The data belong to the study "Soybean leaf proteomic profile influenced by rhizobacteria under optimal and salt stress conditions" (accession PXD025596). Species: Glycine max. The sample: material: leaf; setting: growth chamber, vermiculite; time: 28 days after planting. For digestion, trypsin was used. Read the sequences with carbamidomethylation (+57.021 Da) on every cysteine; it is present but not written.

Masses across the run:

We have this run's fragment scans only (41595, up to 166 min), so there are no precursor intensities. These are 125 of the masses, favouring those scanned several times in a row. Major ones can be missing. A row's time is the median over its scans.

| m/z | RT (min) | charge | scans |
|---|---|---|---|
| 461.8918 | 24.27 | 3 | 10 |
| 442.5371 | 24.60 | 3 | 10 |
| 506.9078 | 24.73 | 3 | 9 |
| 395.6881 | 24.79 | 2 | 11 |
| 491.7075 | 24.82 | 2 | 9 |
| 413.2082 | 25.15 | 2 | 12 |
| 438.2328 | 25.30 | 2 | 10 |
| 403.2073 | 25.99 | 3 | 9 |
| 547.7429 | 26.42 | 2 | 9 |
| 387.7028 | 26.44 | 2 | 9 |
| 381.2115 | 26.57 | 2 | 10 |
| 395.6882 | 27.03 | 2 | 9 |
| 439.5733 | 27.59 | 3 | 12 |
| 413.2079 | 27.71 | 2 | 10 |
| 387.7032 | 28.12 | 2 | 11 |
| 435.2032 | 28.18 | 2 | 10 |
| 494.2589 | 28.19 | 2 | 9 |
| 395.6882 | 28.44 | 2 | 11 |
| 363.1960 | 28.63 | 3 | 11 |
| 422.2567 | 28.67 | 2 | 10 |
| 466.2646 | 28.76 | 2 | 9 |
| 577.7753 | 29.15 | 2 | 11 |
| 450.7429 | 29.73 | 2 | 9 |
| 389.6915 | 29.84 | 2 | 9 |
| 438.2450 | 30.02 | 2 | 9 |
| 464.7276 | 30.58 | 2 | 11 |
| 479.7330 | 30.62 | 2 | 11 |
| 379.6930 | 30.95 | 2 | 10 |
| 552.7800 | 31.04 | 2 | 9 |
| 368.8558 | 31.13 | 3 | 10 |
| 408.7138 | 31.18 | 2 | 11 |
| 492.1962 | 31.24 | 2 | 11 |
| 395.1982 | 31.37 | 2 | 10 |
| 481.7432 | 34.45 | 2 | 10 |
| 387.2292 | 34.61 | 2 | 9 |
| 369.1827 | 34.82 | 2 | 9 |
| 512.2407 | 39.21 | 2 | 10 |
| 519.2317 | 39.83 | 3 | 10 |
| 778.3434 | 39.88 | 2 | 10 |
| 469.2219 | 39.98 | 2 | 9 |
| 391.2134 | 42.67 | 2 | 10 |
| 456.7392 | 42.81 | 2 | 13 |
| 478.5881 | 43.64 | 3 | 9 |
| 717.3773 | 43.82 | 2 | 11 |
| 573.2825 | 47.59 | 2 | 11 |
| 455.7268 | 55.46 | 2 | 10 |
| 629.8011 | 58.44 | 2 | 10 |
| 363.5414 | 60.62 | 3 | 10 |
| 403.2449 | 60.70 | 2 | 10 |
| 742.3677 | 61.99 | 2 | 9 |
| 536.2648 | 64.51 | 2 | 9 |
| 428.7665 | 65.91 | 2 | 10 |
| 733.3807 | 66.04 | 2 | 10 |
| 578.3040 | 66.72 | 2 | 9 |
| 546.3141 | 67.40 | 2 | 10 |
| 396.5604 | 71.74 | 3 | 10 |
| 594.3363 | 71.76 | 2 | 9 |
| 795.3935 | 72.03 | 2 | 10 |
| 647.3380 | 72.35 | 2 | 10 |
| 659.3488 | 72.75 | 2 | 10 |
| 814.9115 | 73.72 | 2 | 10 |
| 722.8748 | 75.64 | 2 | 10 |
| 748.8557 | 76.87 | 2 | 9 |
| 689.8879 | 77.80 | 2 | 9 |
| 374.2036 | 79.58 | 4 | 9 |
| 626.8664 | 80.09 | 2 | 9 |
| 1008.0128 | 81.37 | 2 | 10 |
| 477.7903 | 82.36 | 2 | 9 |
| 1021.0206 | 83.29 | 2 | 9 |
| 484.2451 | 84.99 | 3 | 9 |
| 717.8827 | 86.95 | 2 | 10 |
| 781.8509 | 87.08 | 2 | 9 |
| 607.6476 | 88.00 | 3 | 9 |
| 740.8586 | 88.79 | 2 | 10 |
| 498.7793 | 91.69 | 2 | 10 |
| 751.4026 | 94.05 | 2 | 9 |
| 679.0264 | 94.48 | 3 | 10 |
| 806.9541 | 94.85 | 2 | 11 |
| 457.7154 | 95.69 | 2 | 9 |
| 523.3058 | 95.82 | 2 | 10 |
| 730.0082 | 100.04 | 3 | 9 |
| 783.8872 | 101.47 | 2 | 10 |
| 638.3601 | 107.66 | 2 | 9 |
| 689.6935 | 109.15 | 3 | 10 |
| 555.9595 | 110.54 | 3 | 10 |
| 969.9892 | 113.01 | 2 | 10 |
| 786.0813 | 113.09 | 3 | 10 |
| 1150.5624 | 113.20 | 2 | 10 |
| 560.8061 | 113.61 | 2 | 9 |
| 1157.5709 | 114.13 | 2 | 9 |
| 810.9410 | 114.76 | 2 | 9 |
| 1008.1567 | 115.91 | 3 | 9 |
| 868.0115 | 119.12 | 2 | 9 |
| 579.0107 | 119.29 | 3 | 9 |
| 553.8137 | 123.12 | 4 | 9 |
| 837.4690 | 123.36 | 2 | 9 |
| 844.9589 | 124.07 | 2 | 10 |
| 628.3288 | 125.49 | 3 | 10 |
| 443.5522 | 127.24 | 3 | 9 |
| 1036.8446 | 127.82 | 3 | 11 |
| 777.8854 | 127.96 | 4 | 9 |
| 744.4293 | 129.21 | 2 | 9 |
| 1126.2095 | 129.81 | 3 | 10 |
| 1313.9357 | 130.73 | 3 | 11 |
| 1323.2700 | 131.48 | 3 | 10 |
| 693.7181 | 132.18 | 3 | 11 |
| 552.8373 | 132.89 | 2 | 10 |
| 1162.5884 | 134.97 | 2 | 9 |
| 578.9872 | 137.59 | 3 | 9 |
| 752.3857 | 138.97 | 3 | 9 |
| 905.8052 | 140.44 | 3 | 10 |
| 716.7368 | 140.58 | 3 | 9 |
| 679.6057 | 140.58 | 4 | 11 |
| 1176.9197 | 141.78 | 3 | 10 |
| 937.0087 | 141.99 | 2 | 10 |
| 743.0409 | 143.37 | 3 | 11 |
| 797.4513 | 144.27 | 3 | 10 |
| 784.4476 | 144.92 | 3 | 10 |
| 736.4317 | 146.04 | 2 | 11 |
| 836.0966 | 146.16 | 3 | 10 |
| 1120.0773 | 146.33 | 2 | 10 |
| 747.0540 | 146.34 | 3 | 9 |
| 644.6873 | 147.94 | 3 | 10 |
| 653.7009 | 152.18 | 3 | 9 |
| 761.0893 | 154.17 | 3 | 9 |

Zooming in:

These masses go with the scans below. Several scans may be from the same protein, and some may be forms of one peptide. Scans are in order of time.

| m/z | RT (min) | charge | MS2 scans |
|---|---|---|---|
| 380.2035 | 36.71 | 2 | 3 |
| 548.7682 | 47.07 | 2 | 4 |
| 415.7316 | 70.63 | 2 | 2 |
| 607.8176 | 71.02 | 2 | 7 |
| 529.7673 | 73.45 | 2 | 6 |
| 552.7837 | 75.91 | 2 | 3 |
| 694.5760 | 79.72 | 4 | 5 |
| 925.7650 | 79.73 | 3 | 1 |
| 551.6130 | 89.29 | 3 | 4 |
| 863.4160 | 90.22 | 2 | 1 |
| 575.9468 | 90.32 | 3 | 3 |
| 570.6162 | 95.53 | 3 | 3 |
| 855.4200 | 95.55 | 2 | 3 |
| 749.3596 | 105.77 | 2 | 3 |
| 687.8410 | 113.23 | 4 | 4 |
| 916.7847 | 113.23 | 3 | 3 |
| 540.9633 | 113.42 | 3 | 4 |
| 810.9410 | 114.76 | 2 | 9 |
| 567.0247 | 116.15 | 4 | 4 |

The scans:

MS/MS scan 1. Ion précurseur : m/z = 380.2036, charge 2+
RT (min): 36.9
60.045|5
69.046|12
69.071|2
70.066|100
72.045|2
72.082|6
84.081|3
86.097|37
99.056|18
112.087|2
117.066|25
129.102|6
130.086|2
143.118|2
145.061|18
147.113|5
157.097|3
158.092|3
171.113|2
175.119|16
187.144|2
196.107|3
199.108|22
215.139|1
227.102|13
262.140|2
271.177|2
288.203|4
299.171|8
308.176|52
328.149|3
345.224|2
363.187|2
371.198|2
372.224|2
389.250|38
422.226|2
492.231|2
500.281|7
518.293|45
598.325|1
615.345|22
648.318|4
Ion assignments: {"60.045": "S immonium", "70.066": "P immonium", "86.097": "L/I immonium", "112.087": "R-NH3 immonium", "117.066": "a2", "145.061": "b2", "158.092": "y1-NH3", "175.119": "y1", "187.144": "TL-CO internal", "199.108": "PE-CO internal", "215.139": "TL internal", "227.102": "PE internal", "271.177": "y2-NH3", "288.203": "y2", "299.171": "y5-H2O++", "308.176": "y5++", "328.149": "PET internal", "371.198": "precursor-H2O++", "372.224": "y3-NH3", "389.250": "y3", "500.281": "y4-H2O", "518.293": "y4", "598.325": "y5-NH3", "615.345": "y5"}
Top candidate: GSPETLR
Chance of being right: 0.99
From: Catalase-4 (CAT4, O48561) (or a close relative)

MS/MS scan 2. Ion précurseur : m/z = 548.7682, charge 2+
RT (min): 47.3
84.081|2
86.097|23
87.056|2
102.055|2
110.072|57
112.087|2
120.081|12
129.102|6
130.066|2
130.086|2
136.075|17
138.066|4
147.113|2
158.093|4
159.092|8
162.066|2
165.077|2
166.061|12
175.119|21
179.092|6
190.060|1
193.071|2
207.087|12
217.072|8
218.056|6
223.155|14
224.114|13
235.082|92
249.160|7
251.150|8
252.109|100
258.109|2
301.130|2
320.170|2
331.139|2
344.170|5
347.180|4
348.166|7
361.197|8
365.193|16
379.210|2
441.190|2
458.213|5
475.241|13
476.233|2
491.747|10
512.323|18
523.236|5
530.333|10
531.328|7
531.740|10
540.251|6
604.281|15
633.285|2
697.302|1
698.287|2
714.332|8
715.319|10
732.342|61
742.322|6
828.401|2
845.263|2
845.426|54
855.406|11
Ion assignments: {"86.097": "L/I immonium", "87.056": "a1", "102.055": "E immonium", "110.072": "H immonium", "112.087": "R-NH3 immonium", "158.093": "y1-NH3", "159.092": "W immonium", "175.119": "y1", "223.155": "HI-CO internal", "224.114": "a2", "235.082": "b2-NH3", "251.150": "HI internal", "252.109": "b2", "258.109": "QE internal", "301.130": "NW internal", "344.170": "y2-NH3", "347.180": "b3-H2O", "348.166": "b3-NH3", "361.197": "y2", "365.193": "b3", "379.210": "HIQ internal", "458.213": "y3-NH3", "475.241": "y3", "491.747": "y7++", "540.251": "precursor-NH3++", "604.281": "y4", "714.332": "y5-H2O", "715.319": "y5-NH3", "732.342": "y5", "828.401": "y6-NH3", "845.426": "y6"}
Top candidate: NHIQENWR
Chance of being right: 0.99
From: Catalase-4 (CAT4, O48561)

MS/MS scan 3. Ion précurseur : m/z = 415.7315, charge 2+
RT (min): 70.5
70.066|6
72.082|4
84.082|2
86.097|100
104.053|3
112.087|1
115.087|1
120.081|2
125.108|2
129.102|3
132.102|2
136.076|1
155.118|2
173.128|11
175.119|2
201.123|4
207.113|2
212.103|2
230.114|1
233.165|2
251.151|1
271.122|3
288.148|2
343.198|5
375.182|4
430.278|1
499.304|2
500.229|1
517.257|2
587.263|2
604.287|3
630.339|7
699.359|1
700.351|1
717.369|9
Ion assignments: {"70.066": "P immonium", "86.097": "L/I immonium", "104.053": "M immonium", "112.087": "R-NH3 immonium", "132.102": "y1", "173.128": "a2", "201.123": "b2", "212.103": "PN internal", "288.148": "MR internal", "343.198": "y3", "375.182": "SMR internal", "499.304": "y4", "630.339": "y5", "699.359": "b6", "700.351": "y6-NH3", "717.369": "y6"}
Top candidate: LSMRPNI
Chance of being right: 0.99
From: a variant or close relative of Catalase-4 (CAT4, O48561)

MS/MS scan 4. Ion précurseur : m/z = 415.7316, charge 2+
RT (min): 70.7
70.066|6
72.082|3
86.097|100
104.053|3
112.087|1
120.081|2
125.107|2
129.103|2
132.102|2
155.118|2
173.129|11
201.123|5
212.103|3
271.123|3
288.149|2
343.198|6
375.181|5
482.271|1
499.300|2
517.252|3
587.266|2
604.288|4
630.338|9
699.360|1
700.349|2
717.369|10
Same precursor as scan 3 and at about the same time. Recurring here: that scan's b2, b6, y1, y3, y4, y5 and y6.
Ion assignments: {"70.066": "P immonium", "86.097": "L/I immonium", "104.053": "M immonium", "112.087": "R-NH3 immonium", "132.102": "y1", "173.129": "a2", "201.123": "b2", "212.103": "PN internal", "288.149": "MR internal", "343.198": "y3", "375.181": "SMR internal", "482.271": "y4-NH3", "499.300": "y4", "630.338": "y5", "699.360": "b6", "700.349": "y6-NH3", "717.369": "y6"}
Top candidate: LSMRPNI
Chance of being right: 0.99
From: a variant or close relative of Catalase-4 (CAT4, O48561)

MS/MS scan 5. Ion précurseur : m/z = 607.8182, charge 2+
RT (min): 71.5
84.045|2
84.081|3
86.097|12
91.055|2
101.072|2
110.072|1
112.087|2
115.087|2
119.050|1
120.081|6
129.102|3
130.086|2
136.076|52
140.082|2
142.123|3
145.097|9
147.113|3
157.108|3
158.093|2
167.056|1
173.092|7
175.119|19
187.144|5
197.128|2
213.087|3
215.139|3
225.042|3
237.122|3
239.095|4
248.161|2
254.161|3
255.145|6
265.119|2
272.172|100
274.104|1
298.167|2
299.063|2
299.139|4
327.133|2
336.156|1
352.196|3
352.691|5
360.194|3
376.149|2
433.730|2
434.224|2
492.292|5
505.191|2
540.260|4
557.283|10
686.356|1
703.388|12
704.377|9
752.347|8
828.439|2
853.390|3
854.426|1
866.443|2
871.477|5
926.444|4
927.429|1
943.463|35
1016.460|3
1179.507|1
Ion assignments: {"86.097": "L/I immonium", "112.087": "R-NH3 immonium", "157.108": "y1-H2O", "158.093": "y1-NH3", "175.119": "y1", "213.087": "DP internal", "254.161": "y2-H2O", "255.145": "y2-NH3", "272.172": "y2", "540.260": "b4-NH3", "557.283": "b4", "828.439": "b7", "926.444": "b8-NH3", "943.463": "b8"}
Top candidate: RWVDALSDPR
Chance of being right: 0.90
From: Catalase-4 (CAT4, O48561) (or a close relative)

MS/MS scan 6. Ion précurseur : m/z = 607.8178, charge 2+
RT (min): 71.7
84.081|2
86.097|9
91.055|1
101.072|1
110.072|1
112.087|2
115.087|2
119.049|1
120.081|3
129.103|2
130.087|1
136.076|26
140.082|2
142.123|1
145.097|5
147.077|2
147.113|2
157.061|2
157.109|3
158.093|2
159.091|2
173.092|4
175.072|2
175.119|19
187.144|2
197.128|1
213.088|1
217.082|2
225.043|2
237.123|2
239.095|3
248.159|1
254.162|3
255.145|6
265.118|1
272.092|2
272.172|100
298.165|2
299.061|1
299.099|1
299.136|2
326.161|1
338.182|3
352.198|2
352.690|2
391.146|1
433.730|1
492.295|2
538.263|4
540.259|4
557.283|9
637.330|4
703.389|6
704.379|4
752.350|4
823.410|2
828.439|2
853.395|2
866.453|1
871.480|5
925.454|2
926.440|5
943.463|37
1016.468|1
The same precursor as scan 5 and at about the same time. The peaks in common include that scan's b4, b7, b8, y1 and y2.
Ion assignments: {"86.097": "L/I immonium", "112.087": "R-NH3 immonium", "157.109": "y1-H2O", "158.093": "y1-NH3", "159.091": "W immonium", "175.119": "y1", "213.088": "DP internal", "254.162": "y2-H2O", "255.145": "y2-NH3", "272.172": "y2", "326.161": "b2-NH3", "540.259": "b4-NH3", "557.283": "b4", "828.439": "b7", "925.454": "b8-H2O", "926.440": "b8-NH3", "943.463": "b8"}
Top candidate: RWVDALSDPR
Chance of being right: 0.90
From: Catalase-4 (CAT4, O48561) (or a close relative)
Probable second peptide in the scan: SSDTWVAEYR/2 at m/z 607.28, with b2 175.072, y2 338.182, b4 391.146, y4 538.263, y5 637.330, y6 823.410

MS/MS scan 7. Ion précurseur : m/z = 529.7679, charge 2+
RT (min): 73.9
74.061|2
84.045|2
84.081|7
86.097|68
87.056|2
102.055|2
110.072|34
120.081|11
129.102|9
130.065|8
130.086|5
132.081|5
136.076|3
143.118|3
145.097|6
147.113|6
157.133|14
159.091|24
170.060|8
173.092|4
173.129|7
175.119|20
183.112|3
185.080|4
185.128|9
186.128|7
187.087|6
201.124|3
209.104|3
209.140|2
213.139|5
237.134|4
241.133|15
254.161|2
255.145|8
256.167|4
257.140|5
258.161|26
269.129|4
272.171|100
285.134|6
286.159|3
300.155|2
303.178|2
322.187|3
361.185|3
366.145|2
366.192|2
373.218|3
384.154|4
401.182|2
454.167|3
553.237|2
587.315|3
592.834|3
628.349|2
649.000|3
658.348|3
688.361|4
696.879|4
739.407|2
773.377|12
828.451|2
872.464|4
Relative to scan 6, this peptide measures about 156.10 Da lighter. Recurring here: scan 6's y1 and y2. Moved by the same mass: that scan's b4 to 401.182 (b3 here).
Ion assignments: {"86.097": "L/I immonium", "157.133": "AL-CO internal", "159.091": "W immonium", "173.129": "LS-CO internal", "175.119": "y1", "183.112": "LS-H2O internal", "185.128": "AL internal", "201.124": "LS internal", "254.161": "y2-H2O", "255.145": "y2-NH3", "258.161": "a2", "272.171": "y2", "286.159": "b2", "300.155": "DAL internal", "401.182": "b3", "587.315": "y5", "658.348": "y6", "773.377": "y7"}
Top candidate: WVDALSDPR
Chance of being right: 0.99
From: Catalase-4 (CAT4, O48561) (or a close relative)

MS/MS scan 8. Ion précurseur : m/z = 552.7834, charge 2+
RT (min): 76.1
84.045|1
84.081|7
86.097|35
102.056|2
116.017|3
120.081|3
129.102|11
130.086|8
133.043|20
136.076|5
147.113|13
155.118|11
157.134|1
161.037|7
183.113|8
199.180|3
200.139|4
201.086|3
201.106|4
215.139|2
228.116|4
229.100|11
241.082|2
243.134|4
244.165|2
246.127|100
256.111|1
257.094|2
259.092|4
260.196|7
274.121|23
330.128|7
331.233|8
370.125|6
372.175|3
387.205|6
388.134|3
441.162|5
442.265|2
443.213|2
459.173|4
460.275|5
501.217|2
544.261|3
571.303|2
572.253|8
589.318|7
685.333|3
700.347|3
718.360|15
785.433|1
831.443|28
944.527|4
Ion assignments: {"84.045": "E-H2O immonium", "84.081": "K-NH3 immonium", "86.097": "L/I immonium", "102.056": "E immonium", "129.102": "y1-H2O", "130.086": "y1-NH3", "133.043": "a1", "147.113": "y1", "201.086": "EA internal", "215.139": "LE-CO internal", "241.082": "EE-H2O internal", "243.134": "LE internal", "246.127": "a2", "256.111": "b2-H2O", "259.092": "EE internal", "260.196": "y2", "274.121": "b2", "330.128": "EEA internal", "331.233": "y3", "370.125": "EEE-H2O internal", "372.175": "LEE internal", "387.205": "b3", "388.134": "EEE internal", "442.265": "y4-H2O", "443.213": "EEAI internal", "459.173": "EEEA internal", "460.275": "y4", "501.217": "LEEE internal", "571.303": "y5-H2O", "589.318": "y5", "700.347": "y6-H2O", "718.360": "y6", "831.443": "y7", "944.527": "y8"}
Top candidate: CLLEEEAIK
Chance of being right: 0.99
From: Catalase-4 (CAT4, O48561)

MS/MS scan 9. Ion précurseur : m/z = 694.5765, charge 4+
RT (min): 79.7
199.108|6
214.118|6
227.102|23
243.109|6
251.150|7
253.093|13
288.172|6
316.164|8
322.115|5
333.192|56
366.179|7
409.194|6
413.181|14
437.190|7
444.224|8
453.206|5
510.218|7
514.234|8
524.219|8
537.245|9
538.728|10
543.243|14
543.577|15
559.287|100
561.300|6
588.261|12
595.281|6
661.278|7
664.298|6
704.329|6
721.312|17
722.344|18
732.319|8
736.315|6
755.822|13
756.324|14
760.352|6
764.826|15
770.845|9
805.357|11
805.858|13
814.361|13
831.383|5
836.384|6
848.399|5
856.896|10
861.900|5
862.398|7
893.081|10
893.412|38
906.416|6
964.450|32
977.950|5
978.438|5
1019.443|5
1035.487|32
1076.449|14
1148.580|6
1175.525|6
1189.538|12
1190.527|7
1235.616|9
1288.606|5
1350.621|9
Ion assignments: {"199.108": "PE-CO internal", "214.118": "b3", "227.102": "PE internal", "243.109": "GAN internal", "251.150": "LH internal", "253.093": "HD internal", "316.164": "y2-NH3", "333.192": "y2", "366.179": "DLH internal", "413.181": "PEW internal", "444.224": "y3-H2O", "453.206": "LHDS internal", "514.234": "b15+++", "543.243": "b16+++", "543.577": "b16+++ iso1", "559.287": "y4", "588.261": "b12++", "722.344": "y5", "760.352": "b8", "770.845": "b15++", "805.357": "b16-H2O++", "805.858": "b16-H2O++ iso1", "814.361": "b16++", "831.383": "b9", "836.384": "y6", "861.900": "b17-H2O++", "862.398": "b17-NH3++", "893.412": "y7", "906.416": "b18++", "964.450": "y8", "1035.487": "y9", "1148.580": "y10", "1175.525": "b12", "1288.606": "b13", "1350.621": "y12"}
Top candidate: VGGANHSHATQDLHDSIAAGNYPEWK
Chance of being right: 0.99
From: Catalase-4 (CAT4, O48561)

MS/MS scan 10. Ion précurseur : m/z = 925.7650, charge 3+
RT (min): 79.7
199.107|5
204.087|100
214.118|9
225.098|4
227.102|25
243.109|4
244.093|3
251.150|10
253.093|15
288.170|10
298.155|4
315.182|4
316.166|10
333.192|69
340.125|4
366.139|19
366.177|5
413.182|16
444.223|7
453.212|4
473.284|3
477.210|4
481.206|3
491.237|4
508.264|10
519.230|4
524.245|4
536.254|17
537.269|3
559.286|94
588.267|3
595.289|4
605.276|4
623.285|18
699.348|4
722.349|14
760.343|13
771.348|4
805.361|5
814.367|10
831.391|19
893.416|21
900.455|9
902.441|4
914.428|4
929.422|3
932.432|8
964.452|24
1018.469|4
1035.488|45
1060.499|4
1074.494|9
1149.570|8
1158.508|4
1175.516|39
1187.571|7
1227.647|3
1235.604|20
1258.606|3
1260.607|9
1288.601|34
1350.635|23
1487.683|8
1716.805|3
Same neutral mass as scan 9, in a different charge state and at about the same time. The peaks in common include scan 9's b16++, y2, y4, y5, y7, y8, y9 and y12.
Ion assignments: {"199.107": "PE-CO internal", "214.118": "b3", "225.098": "HS internal", "227.102": "PE internal", "243.109": "GAN internal", "244.093": "QD internal", "251.150": "LH internal", "253.093": "HD internal", "315.182": "y2-H2O", "316.166": "y2-NH3", "333.192": "y2", "340.125": "HDS internal", "366.177": "DLH internal", "413.182": "PEW internal", "444.223": "y3-H2O", "453.212": "LHDS internal", "481.206": "DLHD internal", "508.264": "a6", "519.230": "b6-NH3", "536.254": "b6", "559.286": "y4", "588.267": "b12++", "605.276": "b7-H2O", "623.285": "b7", "722.349": "y5", "760.343": "b8", "805.361": "b16-H2O++", "814.367": "b16++", "831.391": "b9", "893.416": "y7", "914.428": "b10-H2O", "932.432": "b10", "964.452": "y8", "1018.469": "y9-NH3", "1035.488": "y9", "1060.499": "b11", "1158.508": "b12-NH3", "1175.516": "b12", "1235.604": "y11", "1260.607": "a13", "1288.601": "b13", "1350.635": "y12", "1487.683": "y13"}
Top candidate: VGGANHSHATQDLHDSIAAGNYPEWK
Chance of being right: 0.99
From: Catalase-4 (CAT4, O48561)

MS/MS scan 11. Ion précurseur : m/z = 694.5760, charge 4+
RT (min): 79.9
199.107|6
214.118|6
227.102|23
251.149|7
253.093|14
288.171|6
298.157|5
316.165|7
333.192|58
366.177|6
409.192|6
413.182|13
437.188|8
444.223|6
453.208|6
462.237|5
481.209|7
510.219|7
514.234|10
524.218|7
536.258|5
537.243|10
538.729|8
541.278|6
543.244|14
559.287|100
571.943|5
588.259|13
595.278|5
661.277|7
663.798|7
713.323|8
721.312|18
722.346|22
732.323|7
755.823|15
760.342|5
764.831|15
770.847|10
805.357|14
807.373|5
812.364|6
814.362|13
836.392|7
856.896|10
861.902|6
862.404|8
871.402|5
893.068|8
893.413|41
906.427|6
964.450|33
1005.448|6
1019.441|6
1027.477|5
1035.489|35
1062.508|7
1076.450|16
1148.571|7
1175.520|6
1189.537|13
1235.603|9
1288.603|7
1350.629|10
Same neutral mass as scan 10, in a different charge state and at about the same time. The peaks in common include scan 10's y2, y4, y5, y7, y8, y9, y11 and y12.
Ion assignments: {"199.107": "PE-CO internal", "214.118": "b3", "227.102": "PE internal", "251.149": "LH internal", "253.093": "HD internal", "316.165": "y2-NH3", "333.192": "y2", "366.177": "DLH internal", "413.182": "PEW internal", "444.223": "y3-H2O", "453.208": "LHDS internal", "462.237": "y3", "514.234": "b15+++", "536.258": "b6", "541.278": "y4-H2O", "543.244": "b16+++", "559.287": "y4", "588.259": "b12++", "722.346": "y5", "760.342": "b8", "770.847": "b15++", "805.357": "b16-H2O++", "814.362": "b16++", "836.392": "y6", "861.902": "b17-H2O++", "862.404": "b17-H2O++ iso1", "893.413": "y7", "906.427": "b18++", "964.450": "y8", "1027.477": "b21++", "1035.489": "y9", "1148.571": "y10", "1175.520": "b12", "1235.603": "y11", "1288.603": "b13", "1350.629": "y12"}
Top candidate: VGGANHSHATQDLHDSIAAGNYPEWK
Chance of being right: 0.99
From: Catalase-4 (CAT4, O48561)

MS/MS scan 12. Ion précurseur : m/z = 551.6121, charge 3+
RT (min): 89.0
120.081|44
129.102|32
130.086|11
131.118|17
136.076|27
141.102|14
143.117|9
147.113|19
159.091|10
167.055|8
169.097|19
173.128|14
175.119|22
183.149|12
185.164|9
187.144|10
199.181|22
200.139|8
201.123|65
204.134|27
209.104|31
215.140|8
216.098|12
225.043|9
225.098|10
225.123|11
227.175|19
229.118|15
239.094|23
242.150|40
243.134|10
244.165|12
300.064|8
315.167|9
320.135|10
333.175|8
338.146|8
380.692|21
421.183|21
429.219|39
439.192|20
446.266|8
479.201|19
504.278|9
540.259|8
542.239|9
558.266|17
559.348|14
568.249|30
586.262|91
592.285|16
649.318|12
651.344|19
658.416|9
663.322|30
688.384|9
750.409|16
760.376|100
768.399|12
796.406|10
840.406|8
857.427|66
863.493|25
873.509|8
Ion assignments: {"120.081": "F immonium", "141.102": "PA-CO internal", "169.097": "PA internal", "175.119": "y1", "209.104": "b2", "320.135": "b3-H2O", "338.146": "b3", "380.692": "y7++", "421.183": "b4-H2O", "429.219": "y8++", "439.192": "b4", "479.201": "y4", "558.266": "a5", "568.249": "b5-H2O", "586.262": "b5", "592.285": "y5", "663.322": "y6", "760.376": "y7", "768.399": "a7", "796.406": "b7", "840.406": "y8-NH3", "857.427": "y8"}
Top candidate: HAETFPIPPAICSGR
Chance of being right: 0.99
From: a variant or close relative of Catalase-4 (CAT4, O48561)

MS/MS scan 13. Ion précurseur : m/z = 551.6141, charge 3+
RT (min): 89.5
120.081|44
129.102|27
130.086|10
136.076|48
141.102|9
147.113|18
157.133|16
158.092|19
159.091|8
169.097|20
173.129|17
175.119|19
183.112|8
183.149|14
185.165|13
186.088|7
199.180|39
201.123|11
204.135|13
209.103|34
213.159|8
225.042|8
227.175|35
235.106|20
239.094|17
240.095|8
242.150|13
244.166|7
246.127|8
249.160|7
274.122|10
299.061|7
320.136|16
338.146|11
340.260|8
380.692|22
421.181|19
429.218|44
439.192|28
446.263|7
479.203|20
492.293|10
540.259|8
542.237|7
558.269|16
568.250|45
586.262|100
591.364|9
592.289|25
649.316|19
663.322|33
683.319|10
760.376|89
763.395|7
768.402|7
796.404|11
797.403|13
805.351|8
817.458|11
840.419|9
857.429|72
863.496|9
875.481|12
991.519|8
Same precursor as scan 12. Shared peaks include that scan's y1, y4, y5, y6, y7, y7++, y8 and y8++.
Ion assignments: {"120.081": "F immonium", "141.102": "PA-CO internal", "158.092": "y1-NH3", "169.097": "PA internal", "175.119": "y1", "209.103": "b2", "246.127": "IC-CO internal", "274.122": "IC internal", "320.136": "b3-H2O", "338.146": "b3", "380.692": "y7++", "421.181": "b4-H2O", "429.218": "y8++", "439.192": "b4", "479.203": "y4", "558.269": "a5", "568.250": "b5-H2O", "586.262": "b5", "592.289": "y5", "663.322": "y6", "683.319": "b6", "760.376": "y7", "768.402": "a7", "796.404": "b7", "857.429": "y8"}
Top candidate: HAETFPIPPAICSGR
Chance of being right: 0.99
From: a variant or close relative of Catalase-4 (CAT4, O48561)

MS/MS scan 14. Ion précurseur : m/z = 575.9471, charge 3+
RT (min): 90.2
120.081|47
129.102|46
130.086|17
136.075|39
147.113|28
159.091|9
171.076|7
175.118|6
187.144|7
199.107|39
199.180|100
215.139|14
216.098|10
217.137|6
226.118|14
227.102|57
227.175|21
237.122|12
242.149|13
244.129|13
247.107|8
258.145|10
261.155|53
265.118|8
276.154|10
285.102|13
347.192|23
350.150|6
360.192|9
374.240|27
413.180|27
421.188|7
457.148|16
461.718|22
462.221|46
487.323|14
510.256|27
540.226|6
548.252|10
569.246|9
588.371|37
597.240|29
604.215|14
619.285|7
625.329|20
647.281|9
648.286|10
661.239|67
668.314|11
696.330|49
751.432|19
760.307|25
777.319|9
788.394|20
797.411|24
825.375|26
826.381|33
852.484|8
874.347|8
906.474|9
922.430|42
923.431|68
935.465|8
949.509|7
Ion assignments: {"120.081": "F immonium", "129.102": "y1-H2O", "130.086": "y1-NH3", "136.075": "Y immonium", "147.113": "y1", "244.129": "y2-NH3", "261.155": "y2", "285.102": "b2", "374.240": "y3", "457.148": "b4", "487.323": "y4", "588.371": "y5", "597.240": "b6-CH4SO", "604.215": "b5", "661.239": "b6", "751.432": "y6", "760.307": "b7", "852.484": "y7", "874.347": "b8"}
Top candidate: HM[Oxidation]DGFGVNTYTLINK
Chance of being right: 0.99
From: Catalase-4 (CAT4, O48561) (or a close relative)

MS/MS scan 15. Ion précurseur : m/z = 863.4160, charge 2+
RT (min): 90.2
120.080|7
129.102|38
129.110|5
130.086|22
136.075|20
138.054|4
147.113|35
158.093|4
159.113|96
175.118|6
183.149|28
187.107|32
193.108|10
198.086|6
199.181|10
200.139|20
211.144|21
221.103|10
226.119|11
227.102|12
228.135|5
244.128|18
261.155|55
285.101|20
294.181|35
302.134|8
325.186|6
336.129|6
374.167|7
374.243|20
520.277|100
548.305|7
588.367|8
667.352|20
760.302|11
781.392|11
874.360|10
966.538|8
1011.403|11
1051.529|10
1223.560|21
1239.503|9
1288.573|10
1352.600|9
The same neutral mass as scan 14, at another charge and at about the same time. The peaks in common include that scan's b2, b7, b8, y1, y2, y3 and y5.
Ion assignments: {"120.080": "F immonium", "129.102": "y1-H2O", "130.086": "y1-NH3", "136.075": "Y immonium", "147.113": "y1", "221.103": "b2-CH4SO", "244.128": "y2-NH3", "261.155": "y2", "285.101": "b2", "336.129": "b3-CH4SO", "374.243": "y3", "588.367": "y5", "760.302": "b7", "874.360": "b8", "966.538": "y8", "1239.503": "b11", "1352.600": "b12"}
Top candidate: HM[Oxidation]DGFGVNTYTLINK
Chance of being right: 0.99
From: Catalase-4 (CAT4, O48561) (or a close relative)

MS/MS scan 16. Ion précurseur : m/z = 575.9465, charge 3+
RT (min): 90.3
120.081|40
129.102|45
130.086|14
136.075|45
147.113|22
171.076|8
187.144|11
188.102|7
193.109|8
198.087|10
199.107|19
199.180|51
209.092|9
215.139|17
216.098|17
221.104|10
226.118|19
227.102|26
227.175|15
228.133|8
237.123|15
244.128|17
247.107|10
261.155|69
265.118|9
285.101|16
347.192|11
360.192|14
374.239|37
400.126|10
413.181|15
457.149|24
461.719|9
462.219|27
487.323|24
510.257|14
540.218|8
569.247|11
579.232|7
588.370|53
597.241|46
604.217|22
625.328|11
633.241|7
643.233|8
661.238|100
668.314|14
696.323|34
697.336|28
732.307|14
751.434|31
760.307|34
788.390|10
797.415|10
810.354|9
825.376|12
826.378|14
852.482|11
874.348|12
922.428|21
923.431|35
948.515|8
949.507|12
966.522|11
The same neutral mass as scan 15, in a different charge state and at about the same time. Shared peaks include that scan's b2, b7, b8, y1, y2, y3, y5 and y8.
Ion assignments: {"120.081": "F immonium", "129.102": "y1-H2O", "130.086": "y1-NH3", "136.075": "Y immonium", "147.113": "y1", "187.144": "TL-CO internal", "188.102": "NT-CO internal", "198.087": "NT-H2O internal", "199.180": "LI-CO internal", "215.139": "TL internal", "216.098": "NT internal", "221.104": "b2-CH4SO", "227.175": "LI internal", "228.133": "IN internal", "237.123": "TY-CO internal", "244.128": "y2-NH3", "247.107": "TY-H2O internal", "261.155": "y2", "265.118": "TY internal", "285.101": "b2", "374.239": "y3", "400.126": "b3", "457.149": "b4", "487.323": "y4", "540.218": "b5-CH4SO", "588.370": "y5", "597.241": "b6-CH4SO", "604.217": "b5", "633.241": "a6", "643.233": "b6-H2O", "661.238": "b6", "732.307": "a7", "751.434": "y6", "760.307": "b7", "810.354": "b8-CH4SO", "852.482": "y7", "874.348": "b8", "948.515": "y8-H2O", "966.522": "y8"}
Top candidate: HM[Oxidation]DGFGVNTYTLINK
Chance of being right: 0.99
From: Catalase-4 (CAT4, O48561) (or a close relative)

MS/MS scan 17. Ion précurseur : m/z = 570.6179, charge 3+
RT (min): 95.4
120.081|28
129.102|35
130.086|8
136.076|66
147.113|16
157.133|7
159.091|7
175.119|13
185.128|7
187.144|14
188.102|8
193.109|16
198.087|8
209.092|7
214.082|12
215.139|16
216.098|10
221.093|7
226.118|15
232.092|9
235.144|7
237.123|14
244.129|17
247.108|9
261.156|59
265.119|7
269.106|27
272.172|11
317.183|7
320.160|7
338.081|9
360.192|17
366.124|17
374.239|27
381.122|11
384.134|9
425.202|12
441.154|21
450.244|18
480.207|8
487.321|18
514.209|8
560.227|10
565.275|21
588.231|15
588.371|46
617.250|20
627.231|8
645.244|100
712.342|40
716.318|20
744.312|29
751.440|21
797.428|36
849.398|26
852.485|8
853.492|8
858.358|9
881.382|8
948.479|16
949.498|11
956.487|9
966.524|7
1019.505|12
Compared with scan 15, this peptide measures about 15.99 Da lighter. Shared peaks include scan 15's y1, y2, y3, y5 and y8. Moved by the same mass: that scan's b7 to 744.312, b8 to 858.358.
Ion assignments: {"120.081": "F immonium", "129.102": "y1-H2O", "130.086": "y1-NH3", "136.076": "Y immonium", "147.113": "y1", "187.144": "TL-CO internal", "188.102": "NT-CO internal", "198.087": "NT-H2O internal", "215.139": "TL internal", "216.098": "NT internal", "237.123": "TY-CO internal", "244.129": "y2-NH3", "247.108": "TY-H2O internal", "261.156": "y2", "265.119": "TY internal", "269.106": "b2", "366.124": "b3-H2O", "374.239": "y3", "384.134": "b3", "441.154": "b4", "480.207": "b9++", "487.321": "y4", "588.371": "y5", "617.250": "a6", "627.231": "b6-H2O", "645.244": "b6", "716.318": "a7", "744.312": "b7", "751.440": "y6", "852.485": "y7", "853.492": "y7 iso1", "858.358": "b8", "949.498": "y8-NH3", "966.524": "y8"}
Top candidate: HMDGFGVNTYTLINK
Chance of being right: 0.99
From: Catalase-4 (CAT4, O48561) (or a close relative)

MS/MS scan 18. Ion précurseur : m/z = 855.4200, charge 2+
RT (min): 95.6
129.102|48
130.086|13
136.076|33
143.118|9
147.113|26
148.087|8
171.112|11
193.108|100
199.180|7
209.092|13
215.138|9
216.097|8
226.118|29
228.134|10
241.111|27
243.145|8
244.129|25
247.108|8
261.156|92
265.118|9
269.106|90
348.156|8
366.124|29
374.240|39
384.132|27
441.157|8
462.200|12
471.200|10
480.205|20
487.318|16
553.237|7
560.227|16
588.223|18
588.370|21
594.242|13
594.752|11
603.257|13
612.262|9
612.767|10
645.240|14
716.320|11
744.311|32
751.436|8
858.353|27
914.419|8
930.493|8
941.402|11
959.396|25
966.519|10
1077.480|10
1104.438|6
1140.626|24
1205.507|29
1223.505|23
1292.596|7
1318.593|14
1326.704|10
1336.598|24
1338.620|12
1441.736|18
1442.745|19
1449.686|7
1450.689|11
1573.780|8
The same neutral mass as scan 17, at another charge and at about the same time. Shared peaks include that scan's b9++, y1, y2, y3, y4, y5, y6 and y8.
Ion assignments: {"129.102": "y1-H2O", "130.086": "y1-NH3", "136.076": "Y immonium", "147.113": "y1", "215.138": "TL internal", "216.097": "NT internal", "228.134": "IN internal", "241.111": "a2", "243.145": "y2-H2O", "244.129": "y2-NH3", "247.108": "TY-H2O internal", "261.156": "y2", "265.118": "TY internal", "269.106": "b2", "366.124": "b3-H2O", "374.240": "y3", "384.132": "b3", "441.157": "b4", "471.200": "b9-H2O++", "480.205": "b9++", "487.318": "y4", "560.227": "a5", "588.223": "b5", "588.370": "y5", "603.257": "b11-H2O++", "612.262": "b11++", "612.767": "b11++ iso1", "645.240": "b6", "716.320": "a7", "744.311": "b7", "751.436": "y6", "858.353": "b8", "941.402": "b9-H2O", "959.396": "b9", "966.519": "y8", "1205.507": "b11-H2O", "1223.505": "b11", "1318.593": "b12-H2O", "1326.704": "y12", "1336.598": "b12", "1441.736": "y13", "1442.745": "y13 iso1", "1449.686": "b13", "1450.689": "b13 iso1"}
Top candidate: HMDGFGVNTYTLINK
Chance of being right: 0.99
From: Catalase-4 (CAT4, O48561) (or a close relative)

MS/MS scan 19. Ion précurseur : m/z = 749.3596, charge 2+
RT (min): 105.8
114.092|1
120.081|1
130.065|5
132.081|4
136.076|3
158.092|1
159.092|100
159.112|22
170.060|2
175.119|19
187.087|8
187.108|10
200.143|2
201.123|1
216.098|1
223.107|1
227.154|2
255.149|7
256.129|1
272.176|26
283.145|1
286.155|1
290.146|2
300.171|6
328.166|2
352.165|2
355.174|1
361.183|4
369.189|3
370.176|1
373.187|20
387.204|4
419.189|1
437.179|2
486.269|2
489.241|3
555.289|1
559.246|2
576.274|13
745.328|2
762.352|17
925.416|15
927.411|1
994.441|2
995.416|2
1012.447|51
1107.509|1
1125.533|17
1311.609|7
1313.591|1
Ion assignments: {"136.076": "Y immonium", "158.092": "y1-NH3", "159.092": "W immonium", "159.112": "a2", "175.119": "y1", "187.108": "b2", "201.123": "IS internal", "216.098": "SQ internal", "272.176": "WI-CO internal", "286.155": "VW internal", "290.146": "y2", "300.171": "WI internal", "355.174": "b3-H2O", "361.183": "y3", "369.189": "WIS-H2O internal", "373.187": "b3", "387.204": "WIS internal", "437.179": "SYW internal", "486.269": "b4", "489.241": "y4", "555.289": "b5-H2O", "559.246": "y5-NH3", "576.274": "y5", "745.328": "y6-NH3", "762.352": "y6", "925.416": "y7", "994.441": "y8-H2O", "995.416": "y8-NH3", "1012.447": "y8", "1125.533": "y9", "1311.609": "y10"}
Top candidate: SVWISYWSQADR
Chance of being right: 0.99
From: Catalase-4 (CAT4, O48561)

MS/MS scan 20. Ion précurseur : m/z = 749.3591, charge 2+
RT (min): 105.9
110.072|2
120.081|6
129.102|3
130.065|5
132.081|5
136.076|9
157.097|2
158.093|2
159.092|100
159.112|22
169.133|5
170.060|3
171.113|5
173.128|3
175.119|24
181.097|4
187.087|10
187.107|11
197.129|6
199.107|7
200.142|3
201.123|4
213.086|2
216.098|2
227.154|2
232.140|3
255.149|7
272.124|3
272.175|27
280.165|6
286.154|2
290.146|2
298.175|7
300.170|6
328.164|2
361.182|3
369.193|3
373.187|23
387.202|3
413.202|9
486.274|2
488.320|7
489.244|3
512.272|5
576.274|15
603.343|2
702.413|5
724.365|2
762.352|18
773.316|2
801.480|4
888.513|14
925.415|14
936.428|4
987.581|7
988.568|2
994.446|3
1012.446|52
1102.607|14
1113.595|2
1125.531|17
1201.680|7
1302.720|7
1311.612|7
Same precursor as scan 19 and at about the same time. The peaks in common include scan 19's y3, y4, y5, y6, y7, y8, y9 and y10.
Ion assignments: {"136.076": "Y immonium", "158.093": "y1-NH3", "159.092": "W immonium", "159.112": "a2", "173.128": "IS-CO internal", "175.119": "y1", "187.107": "b2", "201.123": "IS internal", "216.098": "SQ internal", "272.175": "WI-CO internal", "286.154": "VW internal", "290.146": "y2", "300.170": "WI internal", "361.182": "y3", "369.193": "WIS-H2O internal", "373.187": "b3", "387.202": "WIS internal", "486.274": "b4", "489.244": "y4", "576.274": "y5", "762.352": "y6", "925.415": "y7", "994.446": "y8-H2O", "1012.446": "y8", "1125.531": "y9", "1311.612": "y10"}
Top candidate: SVWISYWSQADR
Chance of being right: 0.99
From: Catalase-4 (CAT4, O48561)
Probable second peptide in the scan: VPTVDVSVVDLTVR/2 at m/z 749.93, with b2 197.129, b3 298.175, y4 488.320, b5 512.272, y5 603.343, y6 702.413, y7 801.480, y8 888.513, y9 987.581, y10 1102.607, y11 1201.680, y12 1302.720

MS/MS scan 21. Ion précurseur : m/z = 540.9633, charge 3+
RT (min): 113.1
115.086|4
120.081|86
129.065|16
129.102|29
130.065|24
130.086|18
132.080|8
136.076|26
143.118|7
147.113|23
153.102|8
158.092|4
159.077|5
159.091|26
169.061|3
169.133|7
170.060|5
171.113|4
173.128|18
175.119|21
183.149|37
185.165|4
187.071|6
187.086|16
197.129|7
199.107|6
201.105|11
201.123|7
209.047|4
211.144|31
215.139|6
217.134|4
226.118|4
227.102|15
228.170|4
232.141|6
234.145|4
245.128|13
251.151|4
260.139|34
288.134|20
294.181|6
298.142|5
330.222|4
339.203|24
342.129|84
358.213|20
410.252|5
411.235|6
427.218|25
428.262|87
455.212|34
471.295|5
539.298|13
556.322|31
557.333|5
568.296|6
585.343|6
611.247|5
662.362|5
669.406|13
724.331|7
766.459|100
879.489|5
Ion assignments: {"158.092": "y1-NH3", "159.091": "W immonium", "175.119": "y1", "232.141": "y2", "260.139": "a2", "288.134": "b2", "339.203": "PLQ internal", "342.129": "PED internal", "410.252": "y4-H2O", "411.235": "y4-NH3", "428.262": "y4", "455.212": "PEDI internal", "539.298": "y5-NH3", "556.322": "y5", "568.296": "PEDII internal", "611.247": "b5-H2O", "669.406": "y6", "724.331": "b6-H2O", "766.459": "y7"}
Top candidate: TWPEDIIPLQPVGR
Chance of being right: 0.99
From: Catalase-4 (CAT4, O48561)

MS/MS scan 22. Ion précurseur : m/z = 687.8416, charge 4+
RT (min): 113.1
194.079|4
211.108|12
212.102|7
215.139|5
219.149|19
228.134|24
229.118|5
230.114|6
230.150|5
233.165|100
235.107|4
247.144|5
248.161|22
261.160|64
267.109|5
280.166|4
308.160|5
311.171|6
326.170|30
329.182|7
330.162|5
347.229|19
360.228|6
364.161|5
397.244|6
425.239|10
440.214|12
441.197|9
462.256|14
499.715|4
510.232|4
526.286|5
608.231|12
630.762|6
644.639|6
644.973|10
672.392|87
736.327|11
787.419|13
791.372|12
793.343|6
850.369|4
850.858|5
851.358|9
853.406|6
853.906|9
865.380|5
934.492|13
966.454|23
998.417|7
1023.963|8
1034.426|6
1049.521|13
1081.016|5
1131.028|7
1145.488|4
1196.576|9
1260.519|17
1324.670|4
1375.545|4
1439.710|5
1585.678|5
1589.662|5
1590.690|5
Ion assignments: {"212.102": "QT-H2O internal", "215.139": "TI internal", "219.149": "FV-CO internal", "228.134": "VQ internal", "229.118": "ID internal", "230.114": "QT internal", "230.150": "y2-H2O", "233.165": "a2", "247.144": "FV internal", "248.161": "y2", "261.160": "b2", "267.109": "EH internal", "311.171": "VQT-H2O internal", "326.170": "IDP internal", "329.182": "VQT internal", "347.229": "y3", "360.228": "b3", "364.161": "PEH internal", "425.239": "PLDV internal", "441.197": "DPLD internal", "462.256": "y4", "510.232": "HEDK internal", "526.286": "PLDVT internal", "608.231": "PEHED internal", "644.639": "y16+++", "644.973": "y16+++ iso1", "672.392": "y6", "736.327": "PEHEDK internal", "787.419": "y7", "853.406": "y14++", "853.906": "y14++ iso1", "934.492": "y8", "966.454": "y16++", "1023.963": "y17++", "1049.521": "y9", "1131.028": "y19++", "1196.576": "y10", "1324.670": "y11", "1439.710": "y12"}
Top candidate: LFVQTIDPEHEDKFDFDPLDVTK
Chance of being right: 0.99
From: Catalase-4 (CAT4, O48561)

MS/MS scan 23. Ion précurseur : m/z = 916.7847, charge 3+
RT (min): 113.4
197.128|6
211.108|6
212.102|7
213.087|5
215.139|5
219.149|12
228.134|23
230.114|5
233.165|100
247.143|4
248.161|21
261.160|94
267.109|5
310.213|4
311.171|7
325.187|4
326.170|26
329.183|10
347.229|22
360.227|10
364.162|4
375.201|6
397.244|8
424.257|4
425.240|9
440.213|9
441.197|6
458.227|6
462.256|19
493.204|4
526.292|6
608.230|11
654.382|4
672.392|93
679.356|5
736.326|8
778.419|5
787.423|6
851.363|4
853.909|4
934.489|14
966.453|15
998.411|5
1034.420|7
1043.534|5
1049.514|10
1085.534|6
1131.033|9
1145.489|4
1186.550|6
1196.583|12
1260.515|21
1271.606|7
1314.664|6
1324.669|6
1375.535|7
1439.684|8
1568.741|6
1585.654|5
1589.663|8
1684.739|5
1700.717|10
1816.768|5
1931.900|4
Same neutral mass as scan 22, in a different charge state and at about the same time. Recurring here: scan 22's y6, y7, y8, y9, y10, y11, y16++ and y19++.
Ion assignments: {"197.128": "TI-H2O internal", "212.102": "QT-H2O internal", "213.087": "DP internal", "215.139": "TI internal", "219.149": "FV-CO internal", "228.134": "VQ internal", "230.114": "QT internal", "233.165": "a2", "247.143": "FV internal", "248.161": "y2", "261.160": "b2", "267.109": "EH internal", "311.171": "VQT-H2O internal", "326.170": "IDP internal", "329.183": "VQT internal", "347.229": "y3", "360.227": "b3", "364.162": "PEH internal", "375.201": "FVQ internal", "425.240": "PLDV internal", "441.197": "DPLD internal", "458.227": "QTID internal", "462.256": "y4", "493.204": "PEHE internal", "608.230": "PEHED internal", "654.382": "y6-H2O", "672.392": "y6", "736.326": "PEHEDK internal", "787.423": "y7", "934.489": "y8", "966.453": "y16++", "1043.534": "b9", "1049.514": "y9", "1131.033": "y19++", "1186.550": "y20-NH3++", "1196.583": "y10", "1324.669": "y11", "1568.741": "y13", "1931.900": "y16"}
Top candidate: LFVQTIDPEHEDKFDFDPLDVTK
Chance of being right: 0.99
From: Catalase-4 (CAT4, O48561)

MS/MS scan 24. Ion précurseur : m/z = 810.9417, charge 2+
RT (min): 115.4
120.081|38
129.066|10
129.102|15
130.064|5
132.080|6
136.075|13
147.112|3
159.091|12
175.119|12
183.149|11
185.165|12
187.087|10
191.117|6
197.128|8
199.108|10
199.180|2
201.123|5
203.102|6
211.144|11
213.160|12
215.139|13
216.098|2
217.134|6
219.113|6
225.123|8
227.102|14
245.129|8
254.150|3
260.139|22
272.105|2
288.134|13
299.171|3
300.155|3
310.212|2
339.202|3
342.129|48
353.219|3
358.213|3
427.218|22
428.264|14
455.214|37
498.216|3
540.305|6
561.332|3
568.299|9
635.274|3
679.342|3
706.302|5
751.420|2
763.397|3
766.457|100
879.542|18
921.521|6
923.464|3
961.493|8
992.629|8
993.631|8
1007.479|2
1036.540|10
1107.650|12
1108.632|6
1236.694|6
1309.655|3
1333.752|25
The same neutral mass as scan 21, at another charge, but 2 min later. Shared peaks include scan 21's b2, y1, y4 and y7.
Ion assignments: {"159.091": "W immonium", "175.119": "y1", "254.150": "PVG internal", "260.139": "a2", "288.134": "b2", "339.202": "PLQ internal", "342.129": "PED internal", "428.264": "y4", "455.214": "PEDI internal", "568.299": "PEDII internal", "751.420": "y13-H2O++", "766.457": "y7", "879.542": "y8", "992.629": "y9", "993.631": "y9 iso1", "1107.650": "y10", "1236.694": "y11", "1333.752": "y12"}
Top candidate: TWPEDIIPLQPVGR
Chance of being right: 0.99
From: Catalase-4 (CAT4, O48561)

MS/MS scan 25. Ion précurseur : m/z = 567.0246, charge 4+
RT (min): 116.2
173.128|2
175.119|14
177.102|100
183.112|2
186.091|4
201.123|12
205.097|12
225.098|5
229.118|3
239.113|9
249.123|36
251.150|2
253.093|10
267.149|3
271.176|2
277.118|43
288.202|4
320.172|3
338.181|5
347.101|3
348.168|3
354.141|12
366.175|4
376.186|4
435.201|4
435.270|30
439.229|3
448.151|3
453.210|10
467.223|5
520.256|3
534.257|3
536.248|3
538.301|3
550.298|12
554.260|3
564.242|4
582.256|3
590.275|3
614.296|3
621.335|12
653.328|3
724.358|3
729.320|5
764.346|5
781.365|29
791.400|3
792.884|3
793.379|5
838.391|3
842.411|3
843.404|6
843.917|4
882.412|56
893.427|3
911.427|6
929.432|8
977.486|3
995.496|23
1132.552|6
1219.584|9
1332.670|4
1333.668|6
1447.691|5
Ion assignments: {"173.128": "VT-CO internal", "175.119": "y1", "177.102": "a2", "183.112": "VT-H2O internal", "201.123": "VT internal", "205.097": "b2", "225.098": "SH internal", "229.118": "EV internal", "239.113": "TH internal", "249.123": "FE-CO internal", "251.150": "HL internal", "253.093": "HD internal", "271.176": "y2-NH3", "277.118": "FE internal", "288.202": "y2", "320.172": "VTH-H2O internal", "338.181": "VTH internal", "347.101": "CAD internal", "354.141": "THD internal", "366.175": "HDI internal", "376.186": "FEV internal", "435.270": "y3", "439.229": "SHLT internal", "448.151": "TCAD internal", "453.210": "VTHD internal", "467.223": "EVTH internal", "550.298": "y4", "621.335": "y5", "724.358": "y12++", "764.346": "y6-NH3", "781.365": "y6", "792.884": "y13++", "793.379": "y13++ iso1", "843.404": "y14++", "882.412": "y7", "977.486": "y8-H2O", "995.496": "y8", "1132.552": "y9", "1219.584": "y10", "1332.670": "y11", "1333.668": "y11 iso1", "1447.691": "y12"}
Top candidate: GFFEVTHDISHLTCADFLR
Chance of being right: 0.99
From: Catalase-4 (CAT4, O48561) (or a close relative)

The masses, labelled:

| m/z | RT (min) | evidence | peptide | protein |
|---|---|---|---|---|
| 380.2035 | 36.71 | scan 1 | GSPETLR | CAT4 (or a close relative) |
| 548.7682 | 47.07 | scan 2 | NHIQENWR | CAT4 |
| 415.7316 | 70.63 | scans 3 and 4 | LSMRPNI | a variant or close relative of CAT4 |
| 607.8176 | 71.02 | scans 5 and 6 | RWVDALSDPR | CAT4 (or a close relative) |
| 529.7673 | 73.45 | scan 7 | WVDALSDPR | CAT4 (or a close relative) |
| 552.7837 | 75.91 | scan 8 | CLLEEEAIK | CAT4 |
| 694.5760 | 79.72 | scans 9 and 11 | VGGANHSHATQDLHDSIAAGNYPEWK | CAT4 |
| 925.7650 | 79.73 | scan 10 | VGGANHSHATQDLHDSIAAGNYPEWK | CAT4 |
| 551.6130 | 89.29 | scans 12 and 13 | HAETFPIPPAICSGR | a variant or close relative of CAT4 |
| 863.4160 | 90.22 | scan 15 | HM[Oxidation]DGFGVNTYTLINK | CAT4 (or a close relative) |
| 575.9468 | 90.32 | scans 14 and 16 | HM[Oxidation]DGFGVNTYTLINK | CAT4 (or a close relative) |
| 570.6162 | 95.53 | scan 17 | HMDGFGVNTYTLINK | CAT4 (or a close relative) |
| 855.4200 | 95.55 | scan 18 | HMDGFGVNTYTLINK | CAT4 (or a close relative) |
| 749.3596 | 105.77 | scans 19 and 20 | SVWISYWSQADR | CAT4 |
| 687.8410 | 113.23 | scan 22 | LFVQTIDPEHEDKFDFDPLDVTK | CAT4 |
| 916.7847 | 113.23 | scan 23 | LFVQTIDPEHEDKFDFDPLDVTK | CAT4 |
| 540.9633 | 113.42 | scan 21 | TWPEDIIPLQPVGR | CAT4 |
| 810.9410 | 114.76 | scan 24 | TWPEDIIPLQPVGR | CAT4 |
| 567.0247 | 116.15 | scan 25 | GFFEVTHDISHLTCADFLR | CAT4 (or a close relative) |

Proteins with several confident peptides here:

- Scans 1, 2, 3, 4, 5, 6, 7, 8, 9, 10, 11, 12, 13, 14, 15, 16, 17, 18, 19, 20, 21, 22, 23, 24 and 25: 13 peptides of Catalase-4 (CAT4, O48561) or of its close relatives.